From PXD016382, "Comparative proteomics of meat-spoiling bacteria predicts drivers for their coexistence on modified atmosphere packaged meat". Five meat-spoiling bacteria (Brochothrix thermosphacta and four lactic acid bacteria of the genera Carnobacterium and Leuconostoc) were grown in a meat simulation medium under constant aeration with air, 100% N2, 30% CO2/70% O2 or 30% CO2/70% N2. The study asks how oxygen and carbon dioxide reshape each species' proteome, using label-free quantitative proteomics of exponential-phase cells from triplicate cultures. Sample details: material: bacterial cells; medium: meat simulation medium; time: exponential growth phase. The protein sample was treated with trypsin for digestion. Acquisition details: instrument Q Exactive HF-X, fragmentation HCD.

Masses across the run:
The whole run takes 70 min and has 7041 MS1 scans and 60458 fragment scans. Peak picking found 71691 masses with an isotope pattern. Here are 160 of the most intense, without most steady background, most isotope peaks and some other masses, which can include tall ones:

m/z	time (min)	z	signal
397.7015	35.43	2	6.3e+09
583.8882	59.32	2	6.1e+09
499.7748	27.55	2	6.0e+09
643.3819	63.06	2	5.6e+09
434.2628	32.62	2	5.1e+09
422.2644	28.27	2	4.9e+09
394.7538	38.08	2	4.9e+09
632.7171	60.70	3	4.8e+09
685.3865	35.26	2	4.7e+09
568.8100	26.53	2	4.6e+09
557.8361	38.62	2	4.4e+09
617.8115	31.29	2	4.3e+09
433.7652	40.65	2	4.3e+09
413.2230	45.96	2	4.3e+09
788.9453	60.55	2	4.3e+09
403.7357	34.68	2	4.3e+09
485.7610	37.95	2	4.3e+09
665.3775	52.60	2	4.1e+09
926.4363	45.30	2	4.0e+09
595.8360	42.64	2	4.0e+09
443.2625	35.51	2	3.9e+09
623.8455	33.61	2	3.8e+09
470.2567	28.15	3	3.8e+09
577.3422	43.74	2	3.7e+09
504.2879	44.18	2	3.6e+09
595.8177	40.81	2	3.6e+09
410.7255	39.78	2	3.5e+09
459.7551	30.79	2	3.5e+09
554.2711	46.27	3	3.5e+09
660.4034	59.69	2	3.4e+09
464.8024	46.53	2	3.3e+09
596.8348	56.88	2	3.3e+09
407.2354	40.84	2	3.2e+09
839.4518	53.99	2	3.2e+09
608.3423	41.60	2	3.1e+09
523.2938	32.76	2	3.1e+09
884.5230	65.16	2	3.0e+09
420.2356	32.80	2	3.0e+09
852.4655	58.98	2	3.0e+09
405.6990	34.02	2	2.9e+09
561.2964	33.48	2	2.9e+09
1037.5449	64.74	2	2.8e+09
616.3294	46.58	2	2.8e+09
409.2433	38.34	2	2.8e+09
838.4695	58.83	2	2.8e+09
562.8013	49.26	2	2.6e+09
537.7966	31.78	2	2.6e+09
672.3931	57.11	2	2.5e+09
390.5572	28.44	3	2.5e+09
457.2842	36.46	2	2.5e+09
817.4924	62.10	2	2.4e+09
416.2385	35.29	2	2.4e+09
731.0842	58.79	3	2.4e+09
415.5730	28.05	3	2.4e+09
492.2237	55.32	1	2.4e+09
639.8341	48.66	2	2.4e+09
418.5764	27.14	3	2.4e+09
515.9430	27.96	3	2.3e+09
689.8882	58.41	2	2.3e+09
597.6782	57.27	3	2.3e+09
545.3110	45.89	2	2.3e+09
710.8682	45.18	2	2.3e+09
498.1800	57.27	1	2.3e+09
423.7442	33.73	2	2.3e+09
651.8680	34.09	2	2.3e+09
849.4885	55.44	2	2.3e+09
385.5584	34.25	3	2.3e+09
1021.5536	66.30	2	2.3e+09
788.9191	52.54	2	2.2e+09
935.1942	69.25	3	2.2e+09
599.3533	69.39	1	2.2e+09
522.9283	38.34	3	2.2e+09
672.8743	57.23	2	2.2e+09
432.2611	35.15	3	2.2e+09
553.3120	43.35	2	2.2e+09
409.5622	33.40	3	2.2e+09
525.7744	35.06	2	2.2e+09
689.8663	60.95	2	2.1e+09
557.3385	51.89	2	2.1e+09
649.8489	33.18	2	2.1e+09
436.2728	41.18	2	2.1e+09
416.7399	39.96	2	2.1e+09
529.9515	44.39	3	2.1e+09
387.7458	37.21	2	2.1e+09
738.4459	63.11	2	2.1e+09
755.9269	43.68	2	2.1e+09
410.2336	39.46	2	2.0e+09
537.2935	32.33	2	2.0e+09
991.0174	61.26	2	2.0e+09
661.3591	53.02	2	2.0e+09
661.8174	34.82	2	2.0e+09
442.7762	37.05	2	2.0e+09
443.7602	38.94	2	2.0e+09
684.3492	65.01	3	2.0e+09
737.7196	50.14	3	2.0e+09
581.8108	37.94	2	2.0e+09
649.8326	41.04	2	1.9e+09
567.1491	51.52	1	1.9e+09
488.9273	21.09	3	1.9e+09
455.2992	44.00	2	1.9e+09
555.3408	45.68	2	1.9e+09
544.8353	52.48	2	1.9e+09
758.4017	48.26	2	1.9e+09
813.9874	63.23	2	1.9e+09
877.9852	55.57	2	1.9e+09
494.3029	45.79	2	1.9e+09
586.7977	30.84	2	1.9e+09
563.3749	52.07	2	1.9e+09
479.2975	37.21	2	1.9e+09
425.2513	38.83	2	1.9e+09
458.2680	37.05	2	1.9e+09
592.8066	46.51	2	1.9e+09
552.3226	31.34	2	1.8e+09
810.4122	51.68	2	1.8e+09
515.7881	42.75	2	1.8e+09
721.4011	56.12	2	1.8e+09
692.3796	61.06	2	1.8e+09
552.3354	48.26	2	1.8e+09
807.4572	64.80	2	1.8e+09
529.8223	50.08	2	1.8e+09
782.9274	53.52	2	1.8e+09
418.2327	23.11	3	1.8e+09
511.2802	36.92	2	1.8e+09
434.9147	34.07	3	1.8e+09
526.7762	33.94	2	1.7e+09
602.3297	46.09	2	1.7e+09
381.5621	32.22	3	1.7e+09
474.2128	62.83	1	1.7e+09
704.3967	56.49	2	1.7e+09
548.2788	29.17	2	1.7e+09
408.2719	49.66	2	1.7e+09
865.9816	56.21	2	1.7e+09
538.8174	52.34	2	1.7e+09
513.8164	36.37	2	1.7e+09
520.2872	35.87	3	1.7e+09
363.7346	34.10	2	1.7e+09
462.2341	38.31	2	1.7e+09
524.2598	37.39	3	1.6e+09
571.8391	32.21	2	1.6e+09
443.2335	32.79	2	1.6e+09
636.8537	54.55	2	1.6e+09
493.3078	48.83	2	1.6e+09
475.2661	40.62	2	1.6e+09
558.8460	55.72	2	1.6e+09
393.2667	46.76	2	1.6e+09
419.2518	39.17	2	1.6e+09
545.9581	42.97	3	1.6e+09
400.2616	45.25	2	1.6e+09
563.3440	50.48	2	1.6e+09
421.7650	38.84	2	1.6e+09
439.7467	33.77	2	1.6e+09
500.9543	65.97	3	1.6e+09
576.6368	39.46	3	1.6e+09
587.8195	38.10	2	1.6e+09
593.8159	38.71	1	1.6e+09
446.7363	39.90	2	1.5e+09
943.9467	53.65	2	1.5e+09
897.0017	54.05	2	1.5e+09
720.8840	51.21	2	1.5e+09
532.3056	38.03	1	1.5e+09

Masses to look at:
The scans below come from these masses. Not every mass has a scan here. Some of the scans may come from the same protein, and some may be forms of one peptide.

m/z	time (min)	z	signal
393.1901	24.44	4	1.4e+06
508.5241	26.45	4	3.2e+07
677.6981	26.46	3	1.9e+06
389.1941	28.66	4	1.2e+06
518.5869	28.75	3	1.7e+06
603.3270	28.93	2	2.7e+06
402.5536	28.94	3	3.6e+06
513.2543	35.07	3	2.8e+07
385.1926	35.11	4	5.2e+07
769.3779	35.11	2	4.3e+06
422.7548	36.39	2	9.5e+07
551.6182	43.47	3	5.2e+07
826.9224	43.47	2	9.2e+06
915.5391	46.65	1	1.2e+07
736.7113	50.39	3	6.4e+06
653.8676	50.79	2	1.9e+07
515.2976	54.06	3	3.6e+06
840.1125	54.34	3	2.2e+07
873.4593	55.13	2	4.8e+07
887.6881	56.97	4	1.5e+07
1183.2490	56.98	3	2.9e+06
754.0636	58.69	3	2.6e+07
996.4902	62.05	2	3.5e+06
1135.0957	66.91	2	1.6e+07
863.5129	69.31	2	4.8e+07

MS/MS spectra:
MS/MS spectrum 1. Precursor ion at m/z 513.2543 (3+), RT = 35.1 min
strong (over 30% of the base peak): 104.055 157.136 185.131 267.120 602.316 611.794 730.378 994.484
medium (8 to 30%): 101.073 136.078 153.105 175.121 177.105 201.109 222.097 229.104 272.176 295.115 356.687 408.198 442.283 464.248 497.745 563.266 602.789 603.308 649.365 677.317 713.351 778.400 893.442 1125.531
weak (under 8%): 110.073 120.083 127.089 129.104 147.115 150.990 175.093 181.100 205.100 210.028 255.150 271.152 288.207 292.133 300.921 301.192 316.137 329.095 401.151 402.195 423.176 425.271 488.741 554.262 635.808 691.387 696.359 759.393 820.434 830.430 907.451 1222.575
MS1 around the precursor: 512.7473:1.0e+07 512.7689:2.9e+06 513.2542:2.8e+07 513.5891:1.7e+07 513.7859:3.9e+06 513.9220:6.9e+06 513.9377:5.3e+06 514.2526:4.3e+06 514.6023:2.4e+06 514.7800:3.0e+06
First choice: LAMPMSEEHSHLR
Conf.: very strong, 99%
From: Phenylalanine--tRNA ligase beta subunit (pheT, A0A1D2L887)
Marked peaks: 104.055 Imm-M; 110.073 Imm-H; 157.136 a2; 175.121 y1; 185.131 b2; 201.109 int(MP-CO); 229.104 int(MP); 288.207 y2; 316.137 int(PMS); 408.198 y10 3+; 425.271 y3; 488.741 y8-H2O 2+; 497.745 y8 2+; 554.262 y9-H2O 2+; 563.266 y9 2+; 602.789 y10-H2O 2+; 611.794 y10 2+; 649.365 y5; 677.317 y11 2+; 778.400 y6; 907.451 y7; 994.484 y8; 1125.531 y9; 1222.575 y10

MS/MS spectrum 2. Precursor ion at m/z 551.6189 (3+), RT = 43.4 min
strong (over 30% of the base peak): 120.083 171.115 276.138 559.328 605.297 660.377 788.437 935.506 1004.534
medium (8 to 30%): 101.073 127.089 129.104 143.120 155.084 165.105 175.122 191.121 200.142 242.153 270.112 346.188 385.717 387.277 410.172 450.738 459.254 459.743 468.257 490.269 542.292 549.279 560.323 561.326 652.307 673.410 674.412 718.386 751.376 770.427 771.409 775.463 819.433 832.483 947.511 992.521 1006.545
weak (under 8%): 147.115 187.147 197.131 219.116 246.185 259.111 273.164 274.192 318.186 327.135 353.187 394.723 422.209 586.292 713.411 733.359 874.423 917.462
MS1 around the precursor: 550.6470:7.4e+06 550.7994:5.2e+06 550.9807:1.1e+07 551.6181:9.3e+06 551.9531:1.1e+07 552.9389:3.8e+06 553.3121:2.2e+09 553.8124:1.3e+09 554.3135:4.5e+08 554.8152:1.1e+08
First choice: AKADEAFTTLDSVER
Conf.: very strong, 99%
From: Phenylalanine--tRNA ligase beta subunit (pheT, A0A1D2L887)
Marked peaks: 120.083 Imm-F; 127.089 b3-H2O 2+; 175.122 y1; 200.142 b2; 490.269 y4; 586.292 b6; 605.297 y5; 718.386 y6; 733.359 b7; 819.433 y7

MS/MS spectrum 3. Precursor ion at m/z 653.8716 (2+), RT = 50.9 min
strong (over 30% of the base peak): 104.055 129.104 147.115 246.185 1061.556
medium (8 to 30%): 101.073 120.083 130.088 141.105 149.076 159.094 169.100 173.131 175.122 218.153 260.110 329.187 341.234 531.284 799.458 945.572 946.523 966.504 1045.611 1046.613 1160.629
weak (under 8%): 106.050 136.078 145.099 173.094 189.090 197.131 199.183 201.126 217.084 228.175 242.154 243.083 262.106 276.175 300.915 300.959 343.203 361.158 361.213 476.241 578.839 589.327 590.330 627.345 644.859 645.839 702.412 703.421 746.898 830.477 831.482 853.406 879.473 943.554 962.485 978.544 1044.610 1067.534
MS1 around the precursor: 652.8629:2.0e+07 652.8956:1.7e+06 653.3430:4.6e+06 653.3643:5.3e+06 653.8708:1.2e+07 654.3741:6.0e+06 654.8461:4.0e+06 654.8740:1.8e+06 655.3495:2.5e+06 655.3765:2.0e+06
First choice: IARPVDFFDVK
Conf.: very strong, 99%
From: Phenylalanine--tRNA ligase beta subunit (pheT, A0A1D2L887)
Marked peaks: 120.083 Imm-F; 129.104 y1-H2O; 130.088 y1-NH3; 147.115 y1; 197.131 int(PV); 228.175 y2-H2O; 246.185 y2; 341.234 b3; 343.203 y3-H2O; 361.213 y3; 531.284 b9 2+; 799.458 b7; 946.523 b8; 966.504 y8; 1061.556 b9; 1160.629 b10
Apparently also in the isolation window: MQTLQLIEEAK (2+), giving 218.153 y2; 260.110 b2; 361.158 b3; 476.241 y4; 589.327 y5; 702.412 y6; 830.477 y7; 943.554 y8; 1044.610 y9

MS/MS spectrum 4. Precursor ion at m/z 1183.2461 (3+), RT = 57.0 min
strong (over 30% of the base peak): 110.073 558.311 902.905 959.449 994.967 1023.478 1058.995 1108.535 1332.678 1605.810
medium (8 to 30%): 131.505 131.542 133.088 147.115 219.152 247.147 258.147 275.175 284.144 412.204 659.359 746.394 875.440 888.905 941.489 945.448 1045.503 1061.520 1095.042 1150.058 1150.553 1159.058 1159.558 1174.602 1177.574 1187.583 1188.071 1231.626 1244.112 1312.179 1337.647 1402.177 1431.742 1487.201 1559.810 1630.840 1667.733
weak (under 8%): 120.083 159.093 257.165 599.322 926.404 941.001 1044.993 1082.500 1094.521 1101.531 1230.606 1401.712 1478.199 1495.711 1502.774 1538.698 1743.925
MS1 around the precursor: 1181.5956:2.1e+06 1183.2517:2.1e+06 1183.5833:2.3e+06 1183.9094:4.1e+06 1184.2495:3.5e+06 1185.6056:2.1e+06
First choice: VFYGNETDRPTEEEHLAGAVTGLWESTPWQK
Conf.: very strong, 99%
From: Phenylalanine--tRNA ligase beta subunit (pheT, A0A1D2L887)
Marked peaks: 110.073 Imm-H; 120.083 Imm-F; 147.115 y1; 159.093 Imm-W; 219.152 a2; 247.147 b2; 257.165 y2-H2O; 258.147 y2-NH3; 275.175 y2; 284.144 int(PW); 412.204 int(PWQ); 558.311 y4; 659.359 y5; 746.394 y6; 875.440 y7; 902.905 b15 2+; 926.404 b8; 941.001 y17 2+; 959.449 b16 2+; 994.967 b17 2+; 1023.478 b18 2+; 1058.995 b19 2+; 1061.520 y8; 1082.500 b9; 1108.535 b20 2+; 1150.058 b21-H2O 2+; 1150.553 b21-NH3 2+; 1159.058 b21 2+; 1159.558 b21 2+ 13C; 1174.602 y9; 1177.574 precursor-NH3 3+; 1231.626 y10; 1244.112 b23 2+; 1332.678 y11; 1431.742 y12; 1487.201 b27-NH3 2+; 1495.711 b27 2+; 1502.774 y13; 1538.698 b13; 1559.810 y14; 1630.840 y15; 1667.733 b14; 1743.925 y16

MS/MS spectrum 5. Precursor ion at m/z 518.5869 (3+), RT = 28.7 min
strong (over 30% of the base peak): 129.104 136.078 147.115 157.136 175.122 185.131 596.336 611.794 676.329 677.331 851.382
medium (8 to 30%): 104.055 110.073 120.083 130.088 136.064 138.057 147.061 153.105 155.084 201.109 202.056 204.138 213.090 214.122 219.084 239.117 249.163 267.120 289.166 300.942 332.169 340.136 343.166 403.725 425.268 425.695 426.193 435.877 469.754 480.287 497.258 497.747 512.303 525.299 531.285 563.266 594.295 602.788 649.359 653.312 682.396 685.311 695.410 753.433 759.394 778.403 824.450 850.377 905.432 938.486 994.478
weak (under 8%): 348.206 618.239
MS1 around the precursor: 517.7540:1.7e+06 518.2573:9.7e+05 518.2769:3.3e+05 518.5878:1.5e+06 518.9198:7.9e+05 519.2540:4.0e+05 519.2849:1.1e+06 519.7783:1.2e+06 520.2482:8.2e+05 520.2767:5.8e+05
Compared with scan 1, the neutral mass is about 16.00 Da heavier. Shared peaks include that scan's y1, y3, y5, y6, y8, y8 2+, y9 2+ and y10 2+. Shifted by that mass, divided by the ion's charge: that scan's y11 2+ to 685.311.
First choice: LAM[Oxidation]PMSEEHSHLR
Conf.: very strong, 99%
From: Phenylalanine--tRNA ligase beta subunit (pheT, A0A1D2L887)
Marked peaks: 104.055 Imm-M; 110.073 Imm-H; 157.136 a2; 175.122 y1; 185.131 b2; 332.169 b3; 425.268 y3; 497.747 y8 2+; 512.303 y4; 563.266 y9 2+; 602.788 y10-H2O 2+; 611.794 y10 2+; 649.359 y5; 653.312 y11-CH4SO 2+; 685.311 y11 2+; 778.403 y6; 994.478 y8

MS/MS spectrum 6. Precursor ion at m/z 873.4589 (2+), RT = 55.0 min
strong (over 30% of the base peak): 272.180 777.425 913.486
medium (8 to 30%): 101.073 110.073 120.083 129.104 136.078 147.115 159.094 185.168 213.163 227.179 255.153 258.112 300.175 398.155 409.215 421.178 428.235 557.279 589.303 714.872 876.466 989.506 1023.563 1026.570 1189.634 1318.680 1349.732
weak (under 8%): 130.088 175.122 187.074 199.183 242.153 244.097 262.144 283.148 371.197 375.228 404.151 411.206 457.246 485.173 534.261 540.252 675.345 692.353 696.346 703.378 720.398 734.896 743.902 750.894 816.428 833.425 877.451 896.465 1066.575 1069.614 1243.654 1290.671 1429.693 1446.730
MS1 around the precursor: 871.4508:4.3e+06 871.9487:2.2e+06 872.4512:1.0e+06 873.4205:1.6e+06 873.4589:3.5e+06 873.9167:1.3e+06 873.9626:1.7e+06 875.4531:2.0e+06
First choice: WLQEYLPNLNQEAK
Conf.: very strong, 99%
From: Phenylalanine--tRNA ligase beta subunit (pheT, A0A1D2L887)
Marked peaks: 101.073 Imm-Q; 129.104 y1-H2O; 130.088 y1-NH3; 136.078 Imm-Y; 147.115 y1; 159.094 Imm-W; 242.153 int(LQ); 258.112 int(QE); 272.180 a2; 300.175 b2; 371.197 int(LQE); 411.206 b3-NH3; 421.178 int(QEY); 428.235 b3; 457.246 y8 2+; 534.261 int(LQEY); 540.252 b4-NH3; 557.279 b4; 589.303 y5; 714.872 y12-H2O 2+; 816.428 y7; 833.425 b6; 896.465 y8-NH3; 913.486 y8; 1026.570 y9; 1189.634 y10; 1318.680 y11; 1446.730 y12

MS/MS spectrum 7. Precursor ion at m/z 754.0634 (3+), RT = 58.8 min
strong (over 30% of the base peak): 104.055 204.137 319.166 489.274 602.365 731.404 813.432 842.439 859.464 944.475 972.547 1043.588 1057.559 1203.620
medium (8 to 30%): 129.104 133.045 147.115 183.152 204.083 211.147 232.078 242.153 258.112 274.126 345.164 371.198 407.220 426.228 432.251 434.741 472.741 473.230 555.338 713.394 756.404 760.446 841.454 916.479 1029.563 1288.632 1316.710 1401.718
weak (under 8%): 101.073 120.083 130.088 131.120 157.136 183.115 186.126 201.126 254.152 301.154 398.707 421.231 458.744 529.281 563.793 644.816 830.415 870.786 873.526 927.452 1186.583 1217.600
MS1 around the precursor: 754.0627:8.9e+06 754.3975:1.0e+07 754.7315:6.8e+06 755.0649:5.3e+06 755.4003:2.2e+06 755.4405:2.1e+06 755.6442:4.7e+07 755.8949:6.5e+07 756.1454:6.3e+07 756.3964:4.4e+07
First choice: LRGEVSNGMIC[Carbamidomethyl]ALQELGIDGK
Conf.: very strong, 99%
From: Phenylalanine--tRNA ligase beta subunit (pheT, A0A1D2L887)
Marked peaks: 101.073 Imm-Q; 104.055 Imm-M; 129.104 y1-H2O; 130.088 y1-NH3; 133.045 Imm-C(cam); 147.115 y1; 186.126 y2-H2O; 204.083 int(C[Carbamidomethyl]A-CO); 204.137 y2; 232.078 int(C[Carbamidomethyl]A); 242.153 int(LQ); 258.112 int(QE); 274.126 int(IC[Carbamidomethyl]); 301.154 y3-H2O; 319.166 y3; 345.164 int(IC[Carbamidomethyl]A); 371.198 int(LQE); 398.707 b8-NH3 2+; 407.220 b8 2+; 421.231 y8-H2O 2+; 432.251 y4; 472.741 b9 2+; 489.274 y5; 529.281 b10 2+; 555.338 b5; 602.365 y6; 644.816 b12 2+; 713.394 y7-H2O; 731.404 y7; 756.404 b7; 813.432 b8; 841.454 y8-H2O; 842.439 y8-NH3; 859.464 y8; 916.479 a9; 927.452 b9-NH3; 944.475 b9; 972.547 y9; 1029.563 a10; 1043.588 y10; 1057.559 b10; 1203.620 y11; 1217.600 b11; 1288.632 b12; 1316.710 y12; 1401.718 b13

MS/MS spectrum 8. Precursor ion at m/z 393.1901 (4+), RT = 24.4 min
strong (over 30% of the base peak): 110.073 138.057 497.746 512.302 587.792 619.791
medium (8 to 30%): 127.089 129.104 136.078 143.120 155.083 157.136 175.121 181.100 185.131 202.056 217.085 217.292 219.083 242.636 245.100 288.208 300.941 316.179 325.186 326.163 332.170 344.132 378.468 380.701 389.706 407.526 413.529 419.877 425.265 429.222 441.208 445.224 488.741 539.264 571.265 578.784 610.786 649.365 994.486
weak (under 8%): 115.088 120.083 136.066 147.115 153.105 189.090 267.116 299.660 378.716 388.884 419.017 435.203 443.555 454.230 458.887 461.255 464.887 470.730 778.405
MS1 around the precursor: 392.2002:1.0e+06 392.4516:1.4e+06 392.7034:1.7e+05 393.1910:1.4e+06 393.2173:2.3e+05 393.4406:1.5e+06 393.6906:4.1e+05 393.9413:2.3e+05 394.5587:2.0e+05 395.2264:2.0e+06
Relative to scan 5, the neutral mass is about 15.99 Da heavier. Recurring here: that scan's b3, y1, y3, y4, y5, y6, y8 and y8 2+. Moved by the same mass, divided by the ion's charge: that scan's y9 2+ to 571.265, y10 2+ to 619.791.
First choice: LAM[Oxidation]PM[Oxidation]SEEHSHLR
Conf.: very strong, 99%
From: Phenylalanine--tRNA ligase beta subunit (pheT, A0A1D2L887)
Marked peaks: 110.073 Imm-H; 157.136 a2; 175.121 y1; 185.131 b2; 189.090 int(SE-CO); 217.085 int(SE); 219.083 int(AM[Oxidation]); 245.100 int(M[Oxidation]P); 288.208 y2; 316.179 y5-H2O 2+; 325.186 y5 2+; 332.170 b3; 380.701 y6-H2O 2+; 389.706 y6 2+; 413.529 y10 3+; 425.265 y3; 429.222 b4; 445.224 y7-H2O 2+; 454.230 y7 2+; 488.741 y8-H2O 2+; 497.746 y8 2+; 512.302 y4; 539.264 y9-CH4SO 2+; 571.265 y9 2+; 587.792 y10-CH4SO 2+; 610.786 y10-H2O 2+; 619.791 y10 2+; 649.365 y5; 778.405 y6; 994.486 y8

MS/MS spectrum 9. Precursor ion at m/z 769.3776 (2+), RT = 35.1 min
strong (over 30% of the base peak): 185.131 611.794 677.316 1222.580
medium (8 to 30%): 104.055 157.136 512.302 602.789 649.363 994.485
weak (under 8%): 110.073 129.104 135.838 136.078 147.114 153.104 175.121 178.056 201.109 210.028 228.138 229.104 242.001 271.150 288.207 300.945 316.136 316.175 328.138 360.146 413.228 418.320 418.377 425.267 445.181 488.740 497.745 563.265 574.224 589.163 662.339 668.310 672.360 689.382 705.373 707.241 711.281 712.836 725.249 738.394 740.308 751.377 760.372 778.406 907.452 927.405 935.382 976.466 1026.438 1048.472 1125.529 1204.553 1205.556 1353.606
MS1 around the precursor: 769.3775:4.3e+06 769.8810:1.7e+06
The same neutral mass as scan 1, in a different charge state and at about the same time. Recurring here: scan 1's y7, y8, y8 2+, y9, y9 2+, y10, y10 2+ and y11 2+.
First choice: LAMPMSEEHSHLR
Conf.: very strong, 99%
From: Phenylalanine--tRNA ligase beta subunit (pheT, A0A1D2L887)
Marked peaks: 104.055 Imm-M; 110.073 Imm-H; 157.136 a2; 175.121 y1; 185.131 b2; 201.109 int(MP-CO); 229.104 int(MP); 288.207 y2; 316.136 int(PMS); 316.175 b3; 360.146 int(MPM); 413.228 b4; 425.267 y3; 445.181 int(PMSE); 488.740 y8-H2O 2+; 497.745 y8 2+; 512.302 y4; 563.265 y9 2+; 574.224 int(PMSEE); 602.789 y10-H2O 2+; 611.794 y10 2+; 649.363 y5; 668.310 y11-H2O 2+; 677.316 y11 2+; 712.836 y12 2+; 760.372 precursor-H2O 2+; 778.406 y6; 907.452 y7; 976.466 y8-H2O; 994.485 y8; 1125.529 y9; 1205.556 y10-NH3; 1222.580 y10

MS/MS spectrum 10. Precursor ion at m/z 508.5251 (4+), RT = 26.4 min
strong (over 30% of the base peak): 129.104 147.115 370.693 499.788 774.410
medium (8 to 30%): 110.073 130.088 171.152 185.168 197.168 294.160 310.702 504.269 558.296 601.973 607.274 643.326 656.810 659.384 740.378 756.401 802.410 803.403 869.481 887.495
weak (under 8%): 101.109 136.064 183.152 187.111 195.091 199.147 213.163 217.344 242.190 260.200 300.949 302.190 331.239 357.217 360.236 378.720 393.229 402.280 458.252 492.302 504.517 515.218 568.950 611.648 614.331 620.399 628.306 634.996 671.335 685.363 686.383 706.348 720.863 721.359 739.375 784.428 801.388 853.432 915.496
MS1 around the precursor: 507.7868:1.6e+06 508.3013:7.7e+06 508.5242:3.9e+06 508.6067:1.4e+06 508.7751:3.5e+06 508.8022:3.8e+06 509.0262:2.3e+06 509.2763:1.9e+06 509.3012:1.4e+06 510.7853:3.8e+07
First choice: KVVVGHVVTC[Carbamidomethyl]EQHPNAEK
Conf.: strong, 90%
From: Phenylalanine--tRNA ligase beta subunit (pheT, A0A1D2L887)
Marked peaks: 101.109 a1; 110.073 Imm-H; 129.104 y1-H2O; 130.088 y1-NH3; 147.115 y1; 294.160 int(VGH); 302.190 b6-NH3 2+; 310.702 b6 2+; 360.236 b7 2+; 393.229 int(VVGH); 504.269 precursor-NH3 4+; 504.517 precursor-NH3 4+ 13C; 558.296 y5; 568.950 y15 3+; 601.973 y16 3+; 607.274 y10 2+; 620.399 b6; 634.996 y17 3+; 656.810 y11 2+; 706.348 y12 2+
Apparently also in the isolation window: KIDQEAAIK (2+), giving 242.190 b2; 260.200 y2; 331.239 y3; 357.217 b3; 659.384 y6; 685.363 b6; 756.401 b7; 774.410 y7; 869.481 b8; 887.495 y8

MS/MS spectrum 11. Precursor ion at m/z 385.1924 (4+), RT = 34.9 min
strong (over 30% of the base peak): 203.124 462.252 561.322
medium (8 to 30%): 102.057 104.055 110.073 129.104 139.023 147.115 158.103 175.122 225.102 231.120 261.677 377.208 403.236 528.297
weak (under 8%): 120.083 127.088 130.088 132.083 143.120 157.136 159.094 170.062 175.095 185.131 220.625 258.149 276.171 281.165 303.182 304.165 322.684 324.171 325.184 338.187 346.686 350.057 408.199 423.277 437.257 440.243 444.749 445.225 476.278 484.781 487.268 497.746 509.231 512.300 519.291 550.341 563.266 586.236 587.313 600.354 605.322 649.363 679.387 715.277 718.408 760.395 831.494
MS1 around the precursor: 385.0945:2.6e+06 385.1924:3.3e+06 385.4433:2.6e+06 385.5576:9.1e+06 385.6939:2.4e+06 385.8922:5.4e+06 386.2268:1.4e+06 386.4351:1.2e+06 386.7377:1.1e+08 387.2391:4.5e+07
The same neutral mass as scan 9, at another charge and at about the same time. Shared peaks include scan 9's b2, y1, y4, y5, y8 2+ and y9 2+.
First choice: LAMPMSEEHSHLR
Conf.: very strong, 99%
From: Phenylalanine--tRNA ligase beta subunit (pheT, A0A1D2L887)
Marked peaks: 102.057 Imm-E; 104.055 Imm-M; 110.073 Imm-H; 157.136 a2; 175.122 y1; 185.131 b2; 325.184 y5 2+; 408.199 y10 3+; 445.225 y7-H2O 2+; 497.746 y8 2+; 512.300 y4; 563.266 y9 2+; 649.363 y5; 760.395 y6-H2O
Apparently also in the isolation window: VSHLIEVTEK (3+), giving 147.115 y1; 324.171 b3; 377.208 y3; 437.257 b4; 476.278 y4; 550.341 b5; 605.322 y5; 679.387 b6; 718.408 y6; 831.494 y7

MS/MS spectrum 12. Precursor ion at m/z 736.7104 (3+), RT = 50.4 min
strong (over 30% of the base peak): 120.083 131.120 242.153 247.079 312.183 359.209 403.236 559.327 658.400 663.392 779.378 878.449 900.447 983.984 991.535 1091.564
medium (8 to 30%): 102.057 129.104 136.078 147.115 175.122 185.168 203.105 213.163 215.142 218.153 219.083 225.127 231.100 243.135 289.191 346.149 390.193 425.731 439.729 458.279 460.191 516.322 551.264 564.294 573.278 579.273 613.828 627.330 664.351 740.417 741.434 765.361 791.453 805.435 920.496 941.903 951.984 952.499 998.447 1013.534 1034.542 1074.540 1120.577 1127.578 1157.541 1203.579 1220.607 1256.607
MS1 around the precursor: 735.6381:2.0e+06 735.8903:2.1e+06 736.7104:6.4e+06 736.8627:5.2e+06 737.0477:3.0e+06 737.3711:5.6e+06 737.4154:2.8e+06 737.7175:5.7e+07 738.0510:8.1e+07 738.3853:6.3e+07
First choice: LQFETTHEGNVFM[Oxidation]VTVPSR
Conf.: very strong, 99%
From: Phenylalanine--tRNA ligase beta subunit (pheT, A0A1D2L887)
Marked peaks: 102.057 Imm-E; 120.083 Imm-F; 175.122 y1; 225.127 b2-NH3; 242.153 b2; 359.209 y3; 458.279 y4; 559.327 y5; 579.273 b10 2+; 658.400 y6; 741.434 y7-CH4SO; 805.435 y7; 951.984 y17-CH4SO 2+; 952.499 y8; 983.984 y17 2+; 1034.542 y9-NH3; 1157.541 b10; 1256.607 b11

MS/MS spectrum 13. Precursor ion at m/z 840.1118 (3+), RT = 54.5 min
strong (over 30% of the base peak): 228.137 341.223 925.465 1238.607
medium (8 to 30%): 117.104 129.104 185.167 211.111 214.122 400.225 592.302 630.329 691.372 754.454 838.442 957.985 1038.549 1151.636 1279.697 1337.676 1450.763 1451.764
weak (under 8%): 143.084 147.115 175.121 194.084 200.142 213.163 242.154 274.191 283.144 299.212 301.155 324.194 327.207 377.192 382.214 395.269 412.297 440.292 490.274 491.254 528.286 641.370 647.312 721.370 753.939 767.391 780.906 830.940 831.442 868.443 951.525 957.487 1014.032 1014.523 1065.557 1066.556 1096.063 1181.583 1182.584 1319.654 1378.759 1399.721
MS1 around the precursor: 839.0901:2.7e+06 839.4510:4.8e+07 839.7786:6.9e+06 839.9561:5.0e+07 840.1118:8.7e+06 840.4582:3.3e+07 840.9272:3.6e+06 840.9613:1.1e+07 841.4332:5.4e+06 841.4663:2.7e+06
First choice: AAAIYLGTEEVGYLGQLHPSEAAR via the M+2 peak
Conf.: moderate, 75%
Also possible: AAAIYLGTEEVGYLGQ[Deamidated]LHPSEAAR via the M+1 peak (very weak, 15%)
Deamidation and a 13C precursor both add about 1 Da.
From: Phenylalanine--tRNA ligase beta subunit (pheT, A0A1D2L887)
Marked peaks under the best match: 143.084 b2; 175.121 y1; 214.122 b3; 299.212 a4; 327.207 b4; 490.274 b5; 630.329 y6; 767.391 y7; 957.487 y18 2+; 957.985 y18 2+ 13C; 1014.032 y19 2+; 1065.557 y10; 1066.556 y10 13C; 1451.764 b14

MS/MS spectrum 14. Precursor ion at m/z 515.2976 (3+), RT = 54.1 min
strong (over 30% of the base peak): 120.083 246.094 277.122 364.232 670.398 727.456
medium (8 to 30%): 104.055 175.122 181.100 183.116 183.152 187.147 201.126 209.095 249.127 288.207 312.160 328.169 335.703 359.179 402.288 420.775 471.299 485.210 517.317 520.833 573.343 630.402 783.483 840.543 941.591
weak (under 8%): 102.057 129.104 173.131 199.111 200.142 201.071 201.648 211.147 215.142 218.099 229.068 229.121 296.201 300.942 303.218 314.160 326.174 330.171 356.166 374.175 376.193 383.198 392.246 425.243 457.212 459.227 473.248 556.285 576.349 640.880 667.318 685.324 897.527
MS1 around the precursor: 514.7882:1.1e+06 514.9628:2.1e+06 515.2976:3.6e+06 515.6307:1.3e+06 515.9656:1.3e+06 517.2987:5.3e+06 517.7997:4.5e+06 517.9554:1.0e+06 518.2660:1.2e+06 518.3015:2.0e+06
First choice: EPFEVTLPLDVKR via the M+1 peak
Conf.: very strong, 99%
From: Phenylalanine--tRNA ligase beta subunit (pheT, A0A1D2L887)
Marked peaks: 102.057 a1; 120.083 Imm-F; 173.131 int(VT-CO); 175.122 y1; 183.116 int(VT-H2O); 183.152 int(LP-CO); 187.147 int(TL-CO); 199.111 a2; 201.126 int(VT); 201.648 y3 2+; 209.095 b2-H2O; 211.147 int(LP); 215.142 int(TL); 229.121 int(EV); 249.127 int(FE-CO); 277.122 int(FE); 303.218 y2; 312.160 int(EVT-H2O); 326.174 int(PLD); 330.171 int(EVT); 356.166 b3-H2O; 364.232 y6 2+; 374.175 b3; 376.193 int(FEV); 402.288 y3; 420.775 y7 2+; 425.243 int(PLDV); 471.299 y8 2+; 473.248 int(PFEV); 485.210 b4-H2O; 517.317 y4; 520.833 y9 2+; 576.349 y10-H2O 2+; 630.402 y5; 685.324 b6-H2O; 727.456 y6; 840.543 y7; 941.591 y8

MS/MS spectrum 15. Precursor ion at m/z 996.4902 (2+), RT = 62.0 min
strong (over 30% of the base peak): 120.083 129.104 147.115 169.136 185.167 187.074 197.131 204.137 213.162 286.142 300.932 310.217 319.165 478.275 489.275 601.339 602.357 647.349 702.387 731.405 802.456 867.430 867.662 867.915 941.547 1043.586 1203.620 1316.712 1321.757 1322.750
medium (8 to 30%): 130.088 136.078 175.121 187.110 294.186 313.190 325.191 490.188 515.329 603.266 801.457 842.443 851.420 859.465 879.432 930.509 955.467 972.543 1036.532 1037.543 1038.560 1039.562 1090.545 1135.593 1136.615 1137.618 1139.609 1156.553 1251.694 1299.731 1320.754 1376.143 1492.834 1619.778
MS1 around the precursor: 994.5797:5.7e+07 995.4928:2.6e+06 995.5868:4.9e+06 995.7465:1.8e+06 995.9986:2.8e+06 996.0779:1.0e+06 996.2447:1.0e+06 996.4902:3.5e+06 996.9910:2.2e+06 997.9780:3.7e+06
Relative to scan 7, the neutral mass is about 268.20 Da lighter. Recurring here: scan 7's y5, y6, y7, y8, y9, y10, y11 and y12.
First choice: GEVSN[Deamidated]GMIC[Carbamidomethyl]ALQELGIDGK
Conf.: strong, 95%
From: Phenylalanine--tRNA ligase beta subunit (pheT, A0A1D2L887)
Marked peaks: 129.104 y1-H2O; 130.088 y1-NH3; 147.115 y1; 187.074 b2; 187.110 y2-NH3; 204.137 y2; 286.142 b3; 313.190 int(ALQ); 319.165 y3; 489.275 y5; 602.357 y6; 731.405 y7; 842.443 y8-NH3; 859.465 y8; 972.543 y9; 1043.586 y10; 1203.620 y11; 1316.712 y12; 1619.778 y15

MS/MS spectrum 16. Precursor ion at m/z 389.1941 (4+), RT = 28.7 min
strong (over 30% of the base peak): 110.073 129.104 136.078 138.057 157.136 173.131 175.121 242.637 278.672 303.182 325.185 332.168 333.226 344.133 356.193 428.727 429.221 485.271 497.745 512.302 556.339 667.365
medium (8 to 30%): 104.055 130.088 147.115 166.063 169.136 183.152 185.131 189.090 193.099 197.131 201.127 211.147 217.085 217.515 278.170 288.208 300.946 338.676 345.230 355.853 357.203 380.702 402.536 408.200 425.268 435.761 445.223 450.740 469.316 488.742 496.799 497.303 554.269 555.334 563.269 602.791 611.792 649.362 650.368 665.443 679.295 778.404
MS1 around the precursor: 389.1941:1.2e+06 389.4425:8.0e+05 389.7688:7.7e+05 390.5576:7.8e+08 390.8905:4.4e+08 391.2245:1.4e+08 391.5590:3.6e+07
Same neutral mass as scan 5, in a different charge state and at about the same time. Shared peaks include scan 5's y1, y3, y4, y5, y6, y8 2+, y9 2+ and y10 2+.
First choice: LAM[Oxidation]PMSEEHSHLR
Conf.: strong, 90%
From: Phenylalanine--tRNA ligase beta subunit (pheT, A0A1D2L887)
Marked peaks: 104.055 Imm-M; 110.073 Imm-H; 157.136 a2; 175.121 y1; 185.131 b2; 288.208 y2; 325.185 y5 2+; 332.168 b3; 380.702 y6-H2O 2+; 408.200 y10 3+; 425.268 y3; 429.221 b4; 445.223 y7-H2O 2+; 488.742 y8-H2O 2+; 497.745 y8 2+; 512.302 y4; 554.269 y9-H2O 2+; 563.269 y9 2+; 602.791 y10-H2O 2+; 611.792 y10 2+; 649.362 y5; 778.404 y6

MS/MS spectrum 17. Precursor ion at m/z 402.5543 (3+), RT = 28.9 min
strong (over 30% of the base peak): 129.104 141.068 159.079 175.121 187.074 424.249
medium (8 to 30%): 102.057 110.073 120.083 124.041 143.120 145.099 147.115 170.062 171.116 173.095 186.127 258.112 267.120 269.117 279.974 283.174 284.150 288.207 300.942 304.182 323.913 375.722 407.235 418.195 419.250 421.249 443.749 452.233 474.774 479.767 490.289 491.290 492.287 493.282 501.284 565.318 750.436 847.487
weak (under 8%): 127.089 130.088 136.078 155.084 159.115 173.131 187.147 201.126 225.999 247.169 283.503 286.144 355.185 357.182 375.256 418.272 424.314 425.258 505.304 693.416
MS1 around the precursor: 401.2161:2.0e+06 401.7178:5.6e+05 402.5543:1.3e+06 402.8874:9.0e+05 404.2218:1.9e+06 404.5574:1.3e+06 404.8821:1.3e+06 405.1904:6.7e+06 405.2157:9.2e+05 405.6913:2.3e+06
First choice: GEATPGKLNYR
Conf.: very strong, 99%
From: Phenylalanine--tRNA ligase beta subunit (pheT, A0A1D2L887)
Marked peaks: 102.057 Imm-E; 127.089 int(PG-CO); 136.078 Imm-Y; 145.099 int(AT-CO); 155.084 int(PG); 159.079 a2; 173.095 int(AT); 175.121 y1; 186.127 int(GK); 187.074 b2; 258.112 b3; 375.722 y6 2+; 424.249 y7 2+; 452.233 y3; 474.774 y8 2+; 501.284 y9-H2O 2+; 565.318 y4; 693.416 y5; 750.436 y6; 847.487 y7

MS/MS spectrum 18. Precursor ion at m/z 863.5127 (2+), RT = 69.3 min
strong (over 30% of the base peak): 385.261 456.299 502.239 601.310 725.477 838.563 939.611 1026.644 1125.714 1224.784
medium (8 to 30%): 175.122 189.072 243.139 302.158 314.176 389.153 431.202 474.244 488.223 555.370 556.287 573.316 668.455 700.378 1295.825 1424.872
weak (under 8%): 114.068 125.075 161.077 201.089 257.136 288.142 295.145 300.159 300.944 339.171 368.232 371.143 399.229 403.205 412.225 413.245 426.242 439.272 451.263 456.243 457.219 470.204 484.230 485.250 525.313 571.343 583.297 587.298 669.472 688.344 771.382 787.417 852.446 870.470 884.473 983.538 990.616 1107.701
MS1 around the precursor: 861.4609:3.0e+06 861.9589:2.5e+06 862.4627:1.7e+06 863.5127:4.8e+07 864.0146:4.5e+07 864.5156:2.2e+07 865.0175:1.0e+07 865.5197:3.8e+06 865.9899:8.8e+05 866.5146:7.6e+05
First choice: GMIEAVVSTLGLVAPLR
Conf.: very strong, 99%
From: Phenylalanine--tRNA ligase beta subunit (pheT, A0A1D2L887)
Marked peaks: 161.077 a2; 175.122 y1; 189.072 b2; 201.089 int(EA); 243.139 int(IE); 300.159 int(EAV); 302.158 b3; 314.176 int(IEA); 368.232 y3-NH3; 385.261 y3; 399.229 int(EAVV); 403.205 a4; 413.245 int(IEAV); 431.202 b4; 439.272 y4-NH3; 456.299 y4; 474.244 a5; 484.230 b5-H2O; 502.239 b5; 555.370 y5; 573.316 a6; 583.297 b6-H2O; 601.310 b6; 668.455 y6; 700.378 b7; 725.477 y7; 787.417 b8; 838.563 y8; 939.611 y9; 983.538 b10-H2O; 1026.644 y10; 1107.701 y11-H2O; 1125.714 y11; 1224.784 y12; 1295.825 y13; 1424.872 y14

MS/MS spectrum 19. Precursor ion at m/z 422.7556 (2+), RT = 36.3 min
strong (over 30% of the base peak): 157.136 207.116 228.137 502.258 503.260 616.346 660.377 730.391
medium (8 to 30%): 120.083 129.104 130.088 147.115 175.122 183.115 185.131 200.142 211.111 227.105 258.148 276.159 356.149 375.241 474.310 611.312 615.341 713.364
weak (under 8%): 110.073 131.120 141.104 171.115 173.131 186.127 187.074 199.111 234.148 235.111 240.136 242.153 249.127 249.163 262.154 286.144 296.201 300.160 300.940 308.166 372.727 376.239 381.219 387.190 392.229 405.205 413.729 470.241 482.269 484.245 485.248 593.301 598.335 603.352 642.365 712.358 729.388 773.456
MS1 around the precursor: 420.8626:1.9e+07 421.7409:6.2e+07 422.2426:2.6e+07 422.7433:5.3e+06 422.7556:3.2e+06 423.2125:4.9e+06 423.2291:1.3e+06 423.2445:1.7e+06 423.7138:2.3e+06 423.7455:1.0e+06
First choice: ALGEVISR
Conf.: very strong, 99%
From: Phenylalanine--tRNA ligase beta subunit (pheT, A0A1D2L887)
Marked peaks: 157.136 a2; 175.122 y1; 185.131 b2; 242.153 b3; 262.154 y2; 286.144 int(GEV); 300.160 int(LGE); 375.241 y3; 474.310 y4; 603.352 y5; 642.365 y6-H2O; 660.377 y6; 773.456 y7
Apparently also in the isolation window: LNLPEEK (2+), giving 147.115 y1; 228.137 b2; 276.159 y2; 405.205 y3; 502.258 y4; 615.341 y5; 729.388 y6

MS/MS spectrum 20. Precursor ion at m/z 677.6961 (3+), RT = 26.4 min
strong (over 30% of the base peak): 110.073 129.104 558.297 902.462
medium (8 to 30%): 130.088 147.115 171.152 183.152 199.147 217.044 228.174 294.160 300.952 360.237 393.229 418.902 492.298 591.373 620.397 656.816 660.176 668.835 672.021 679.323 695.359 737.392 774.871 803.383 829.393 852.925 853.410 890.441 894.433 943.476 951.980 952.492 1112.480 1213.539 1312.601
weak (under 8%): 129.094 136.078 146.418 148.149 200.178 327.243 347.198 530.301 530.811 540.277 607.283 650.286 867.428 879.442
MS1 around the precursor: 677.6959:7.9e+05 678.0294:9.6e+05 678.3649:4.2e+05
Same neutral mass as scan 10, in a different charge state and at about the same time. The peaks in common include that scan's b6, b7 2+, y1, y5, y10 2+ and y11 2+.
First choice: KVVVGHVVTC[Carbamidomethyl]EQHPNAEK
Conf.: very strong, 99%
From: Phenylalanine--tRNA ligase beta subunit (pheT, A0A1D2L887)
Marked peaks: 110.073 Imm-H; 129.104 y1-H2O; 130.088 y1-NH3; 147.115 y1; 171.152 int(VV-CO); 199.147 int(VV); 200.178 a2; 228.174 b2; 294.160 int(VGH); 327.243 b3; 347.198 y3; 360.237 b7 2+; 393.229 int(VVGH); 540.277 y5-H2O; 558.297 y5; 607.283 y10 2+; 620.397 b6; 656.816 y11 2+; 672.021 precursor-NH3 3+; 695.359 y6; 737.392 b13 2+; 774.871 y13 2+; 803.383 y14 2+; 852.925 y15 2+; 902.462 y16 2+; 943.476 y17-NH3 2+; 951.980 y17 2+; 1112.480 y9; 1213.539 y10; 1312.601 y11

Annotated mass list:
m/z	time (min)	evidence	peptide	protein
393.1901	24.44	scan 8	LAM[Oxidation]PM[Oxidation]SEEHSHLR	pheT
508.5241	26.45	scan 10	KVVVGHVVTC[Carbamidomethyl]EQHPNAEK	pheT
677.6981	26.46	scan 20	KVVVGHVVTC[Carbamidomethyl]EQHPNAEK	pheT
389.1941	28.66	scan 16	LAM[Oxidation]PMSEEHSHLR	pheT
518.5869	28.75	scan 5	LAM[Oxidation]PMSEEHSHLR	pheT
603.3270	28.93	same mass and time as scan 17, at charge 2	GEATPGKLNYR	pheT
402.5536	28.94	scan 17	GEATPGKLNYR	pheT
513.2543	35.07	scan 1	LAMPMSEEHSHLR	pheT
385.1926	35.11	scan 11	LAMPMSEEHSHLR	pheT
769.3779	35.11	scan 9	LAMPMSEEHSHLR	pheT
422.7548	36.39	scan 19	ALGEVISR	pheT
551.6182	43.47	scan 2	AKADEAFTTLDSVER	pheT
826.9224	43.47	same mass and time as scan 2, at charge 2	AKADEAFTTLDSVER	pheT
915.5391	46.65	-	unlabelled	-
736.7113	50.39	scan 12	LQFETTHEGNVFM[Oxidation]VTVPSR	pheT
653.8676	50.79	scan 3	IARPVDFFDVK	pheT
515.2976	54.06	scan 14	EPFEVTLPLDVKR via the M+1 peak	pheT
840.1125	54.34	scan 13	AAAIYLGTEEVGYLGQLHPSEAAR via the M+2 peak (uncertain)	pheT
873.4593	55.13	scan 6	WLQEYLPNLNQEAK	pheT
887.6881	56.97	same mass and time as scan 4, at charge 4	VFYGNETDRPTEEEHLAGAVTGLWESTPWQK	pheT
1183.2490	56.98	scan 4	VFYGNETDRPTEEEHLAGAVTGLWESTPWQK	pheT
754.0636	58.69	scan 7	LRGEVSNGMIC[Carbamidomethyl]ALQELGIDGK	pheT
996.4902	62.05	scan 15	GEVSN[Deamidated]GMIC[Carbamidomethyl]ALQELGIDGK	pheT
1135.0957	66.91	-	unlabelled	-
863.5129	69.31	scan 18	GMIEAVVSTLGLVAPLR	pheT

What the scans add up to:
- Scans 1, 2, 3, 4, 5, 6, 7, 8, 9, 10, 11, 12, 13, 14, 15, 16, 17, 18, 19 and 20: 14 peptides of Phenylalanine--tRNA ligase beta subunit (pheT, A0A1D2L887). These scans cover residues 7-28, 45-62, 111-131, 291-305, 409-421, 442-460, 490-500, 543-555, 585-643 and 657-680 of its 802 residues.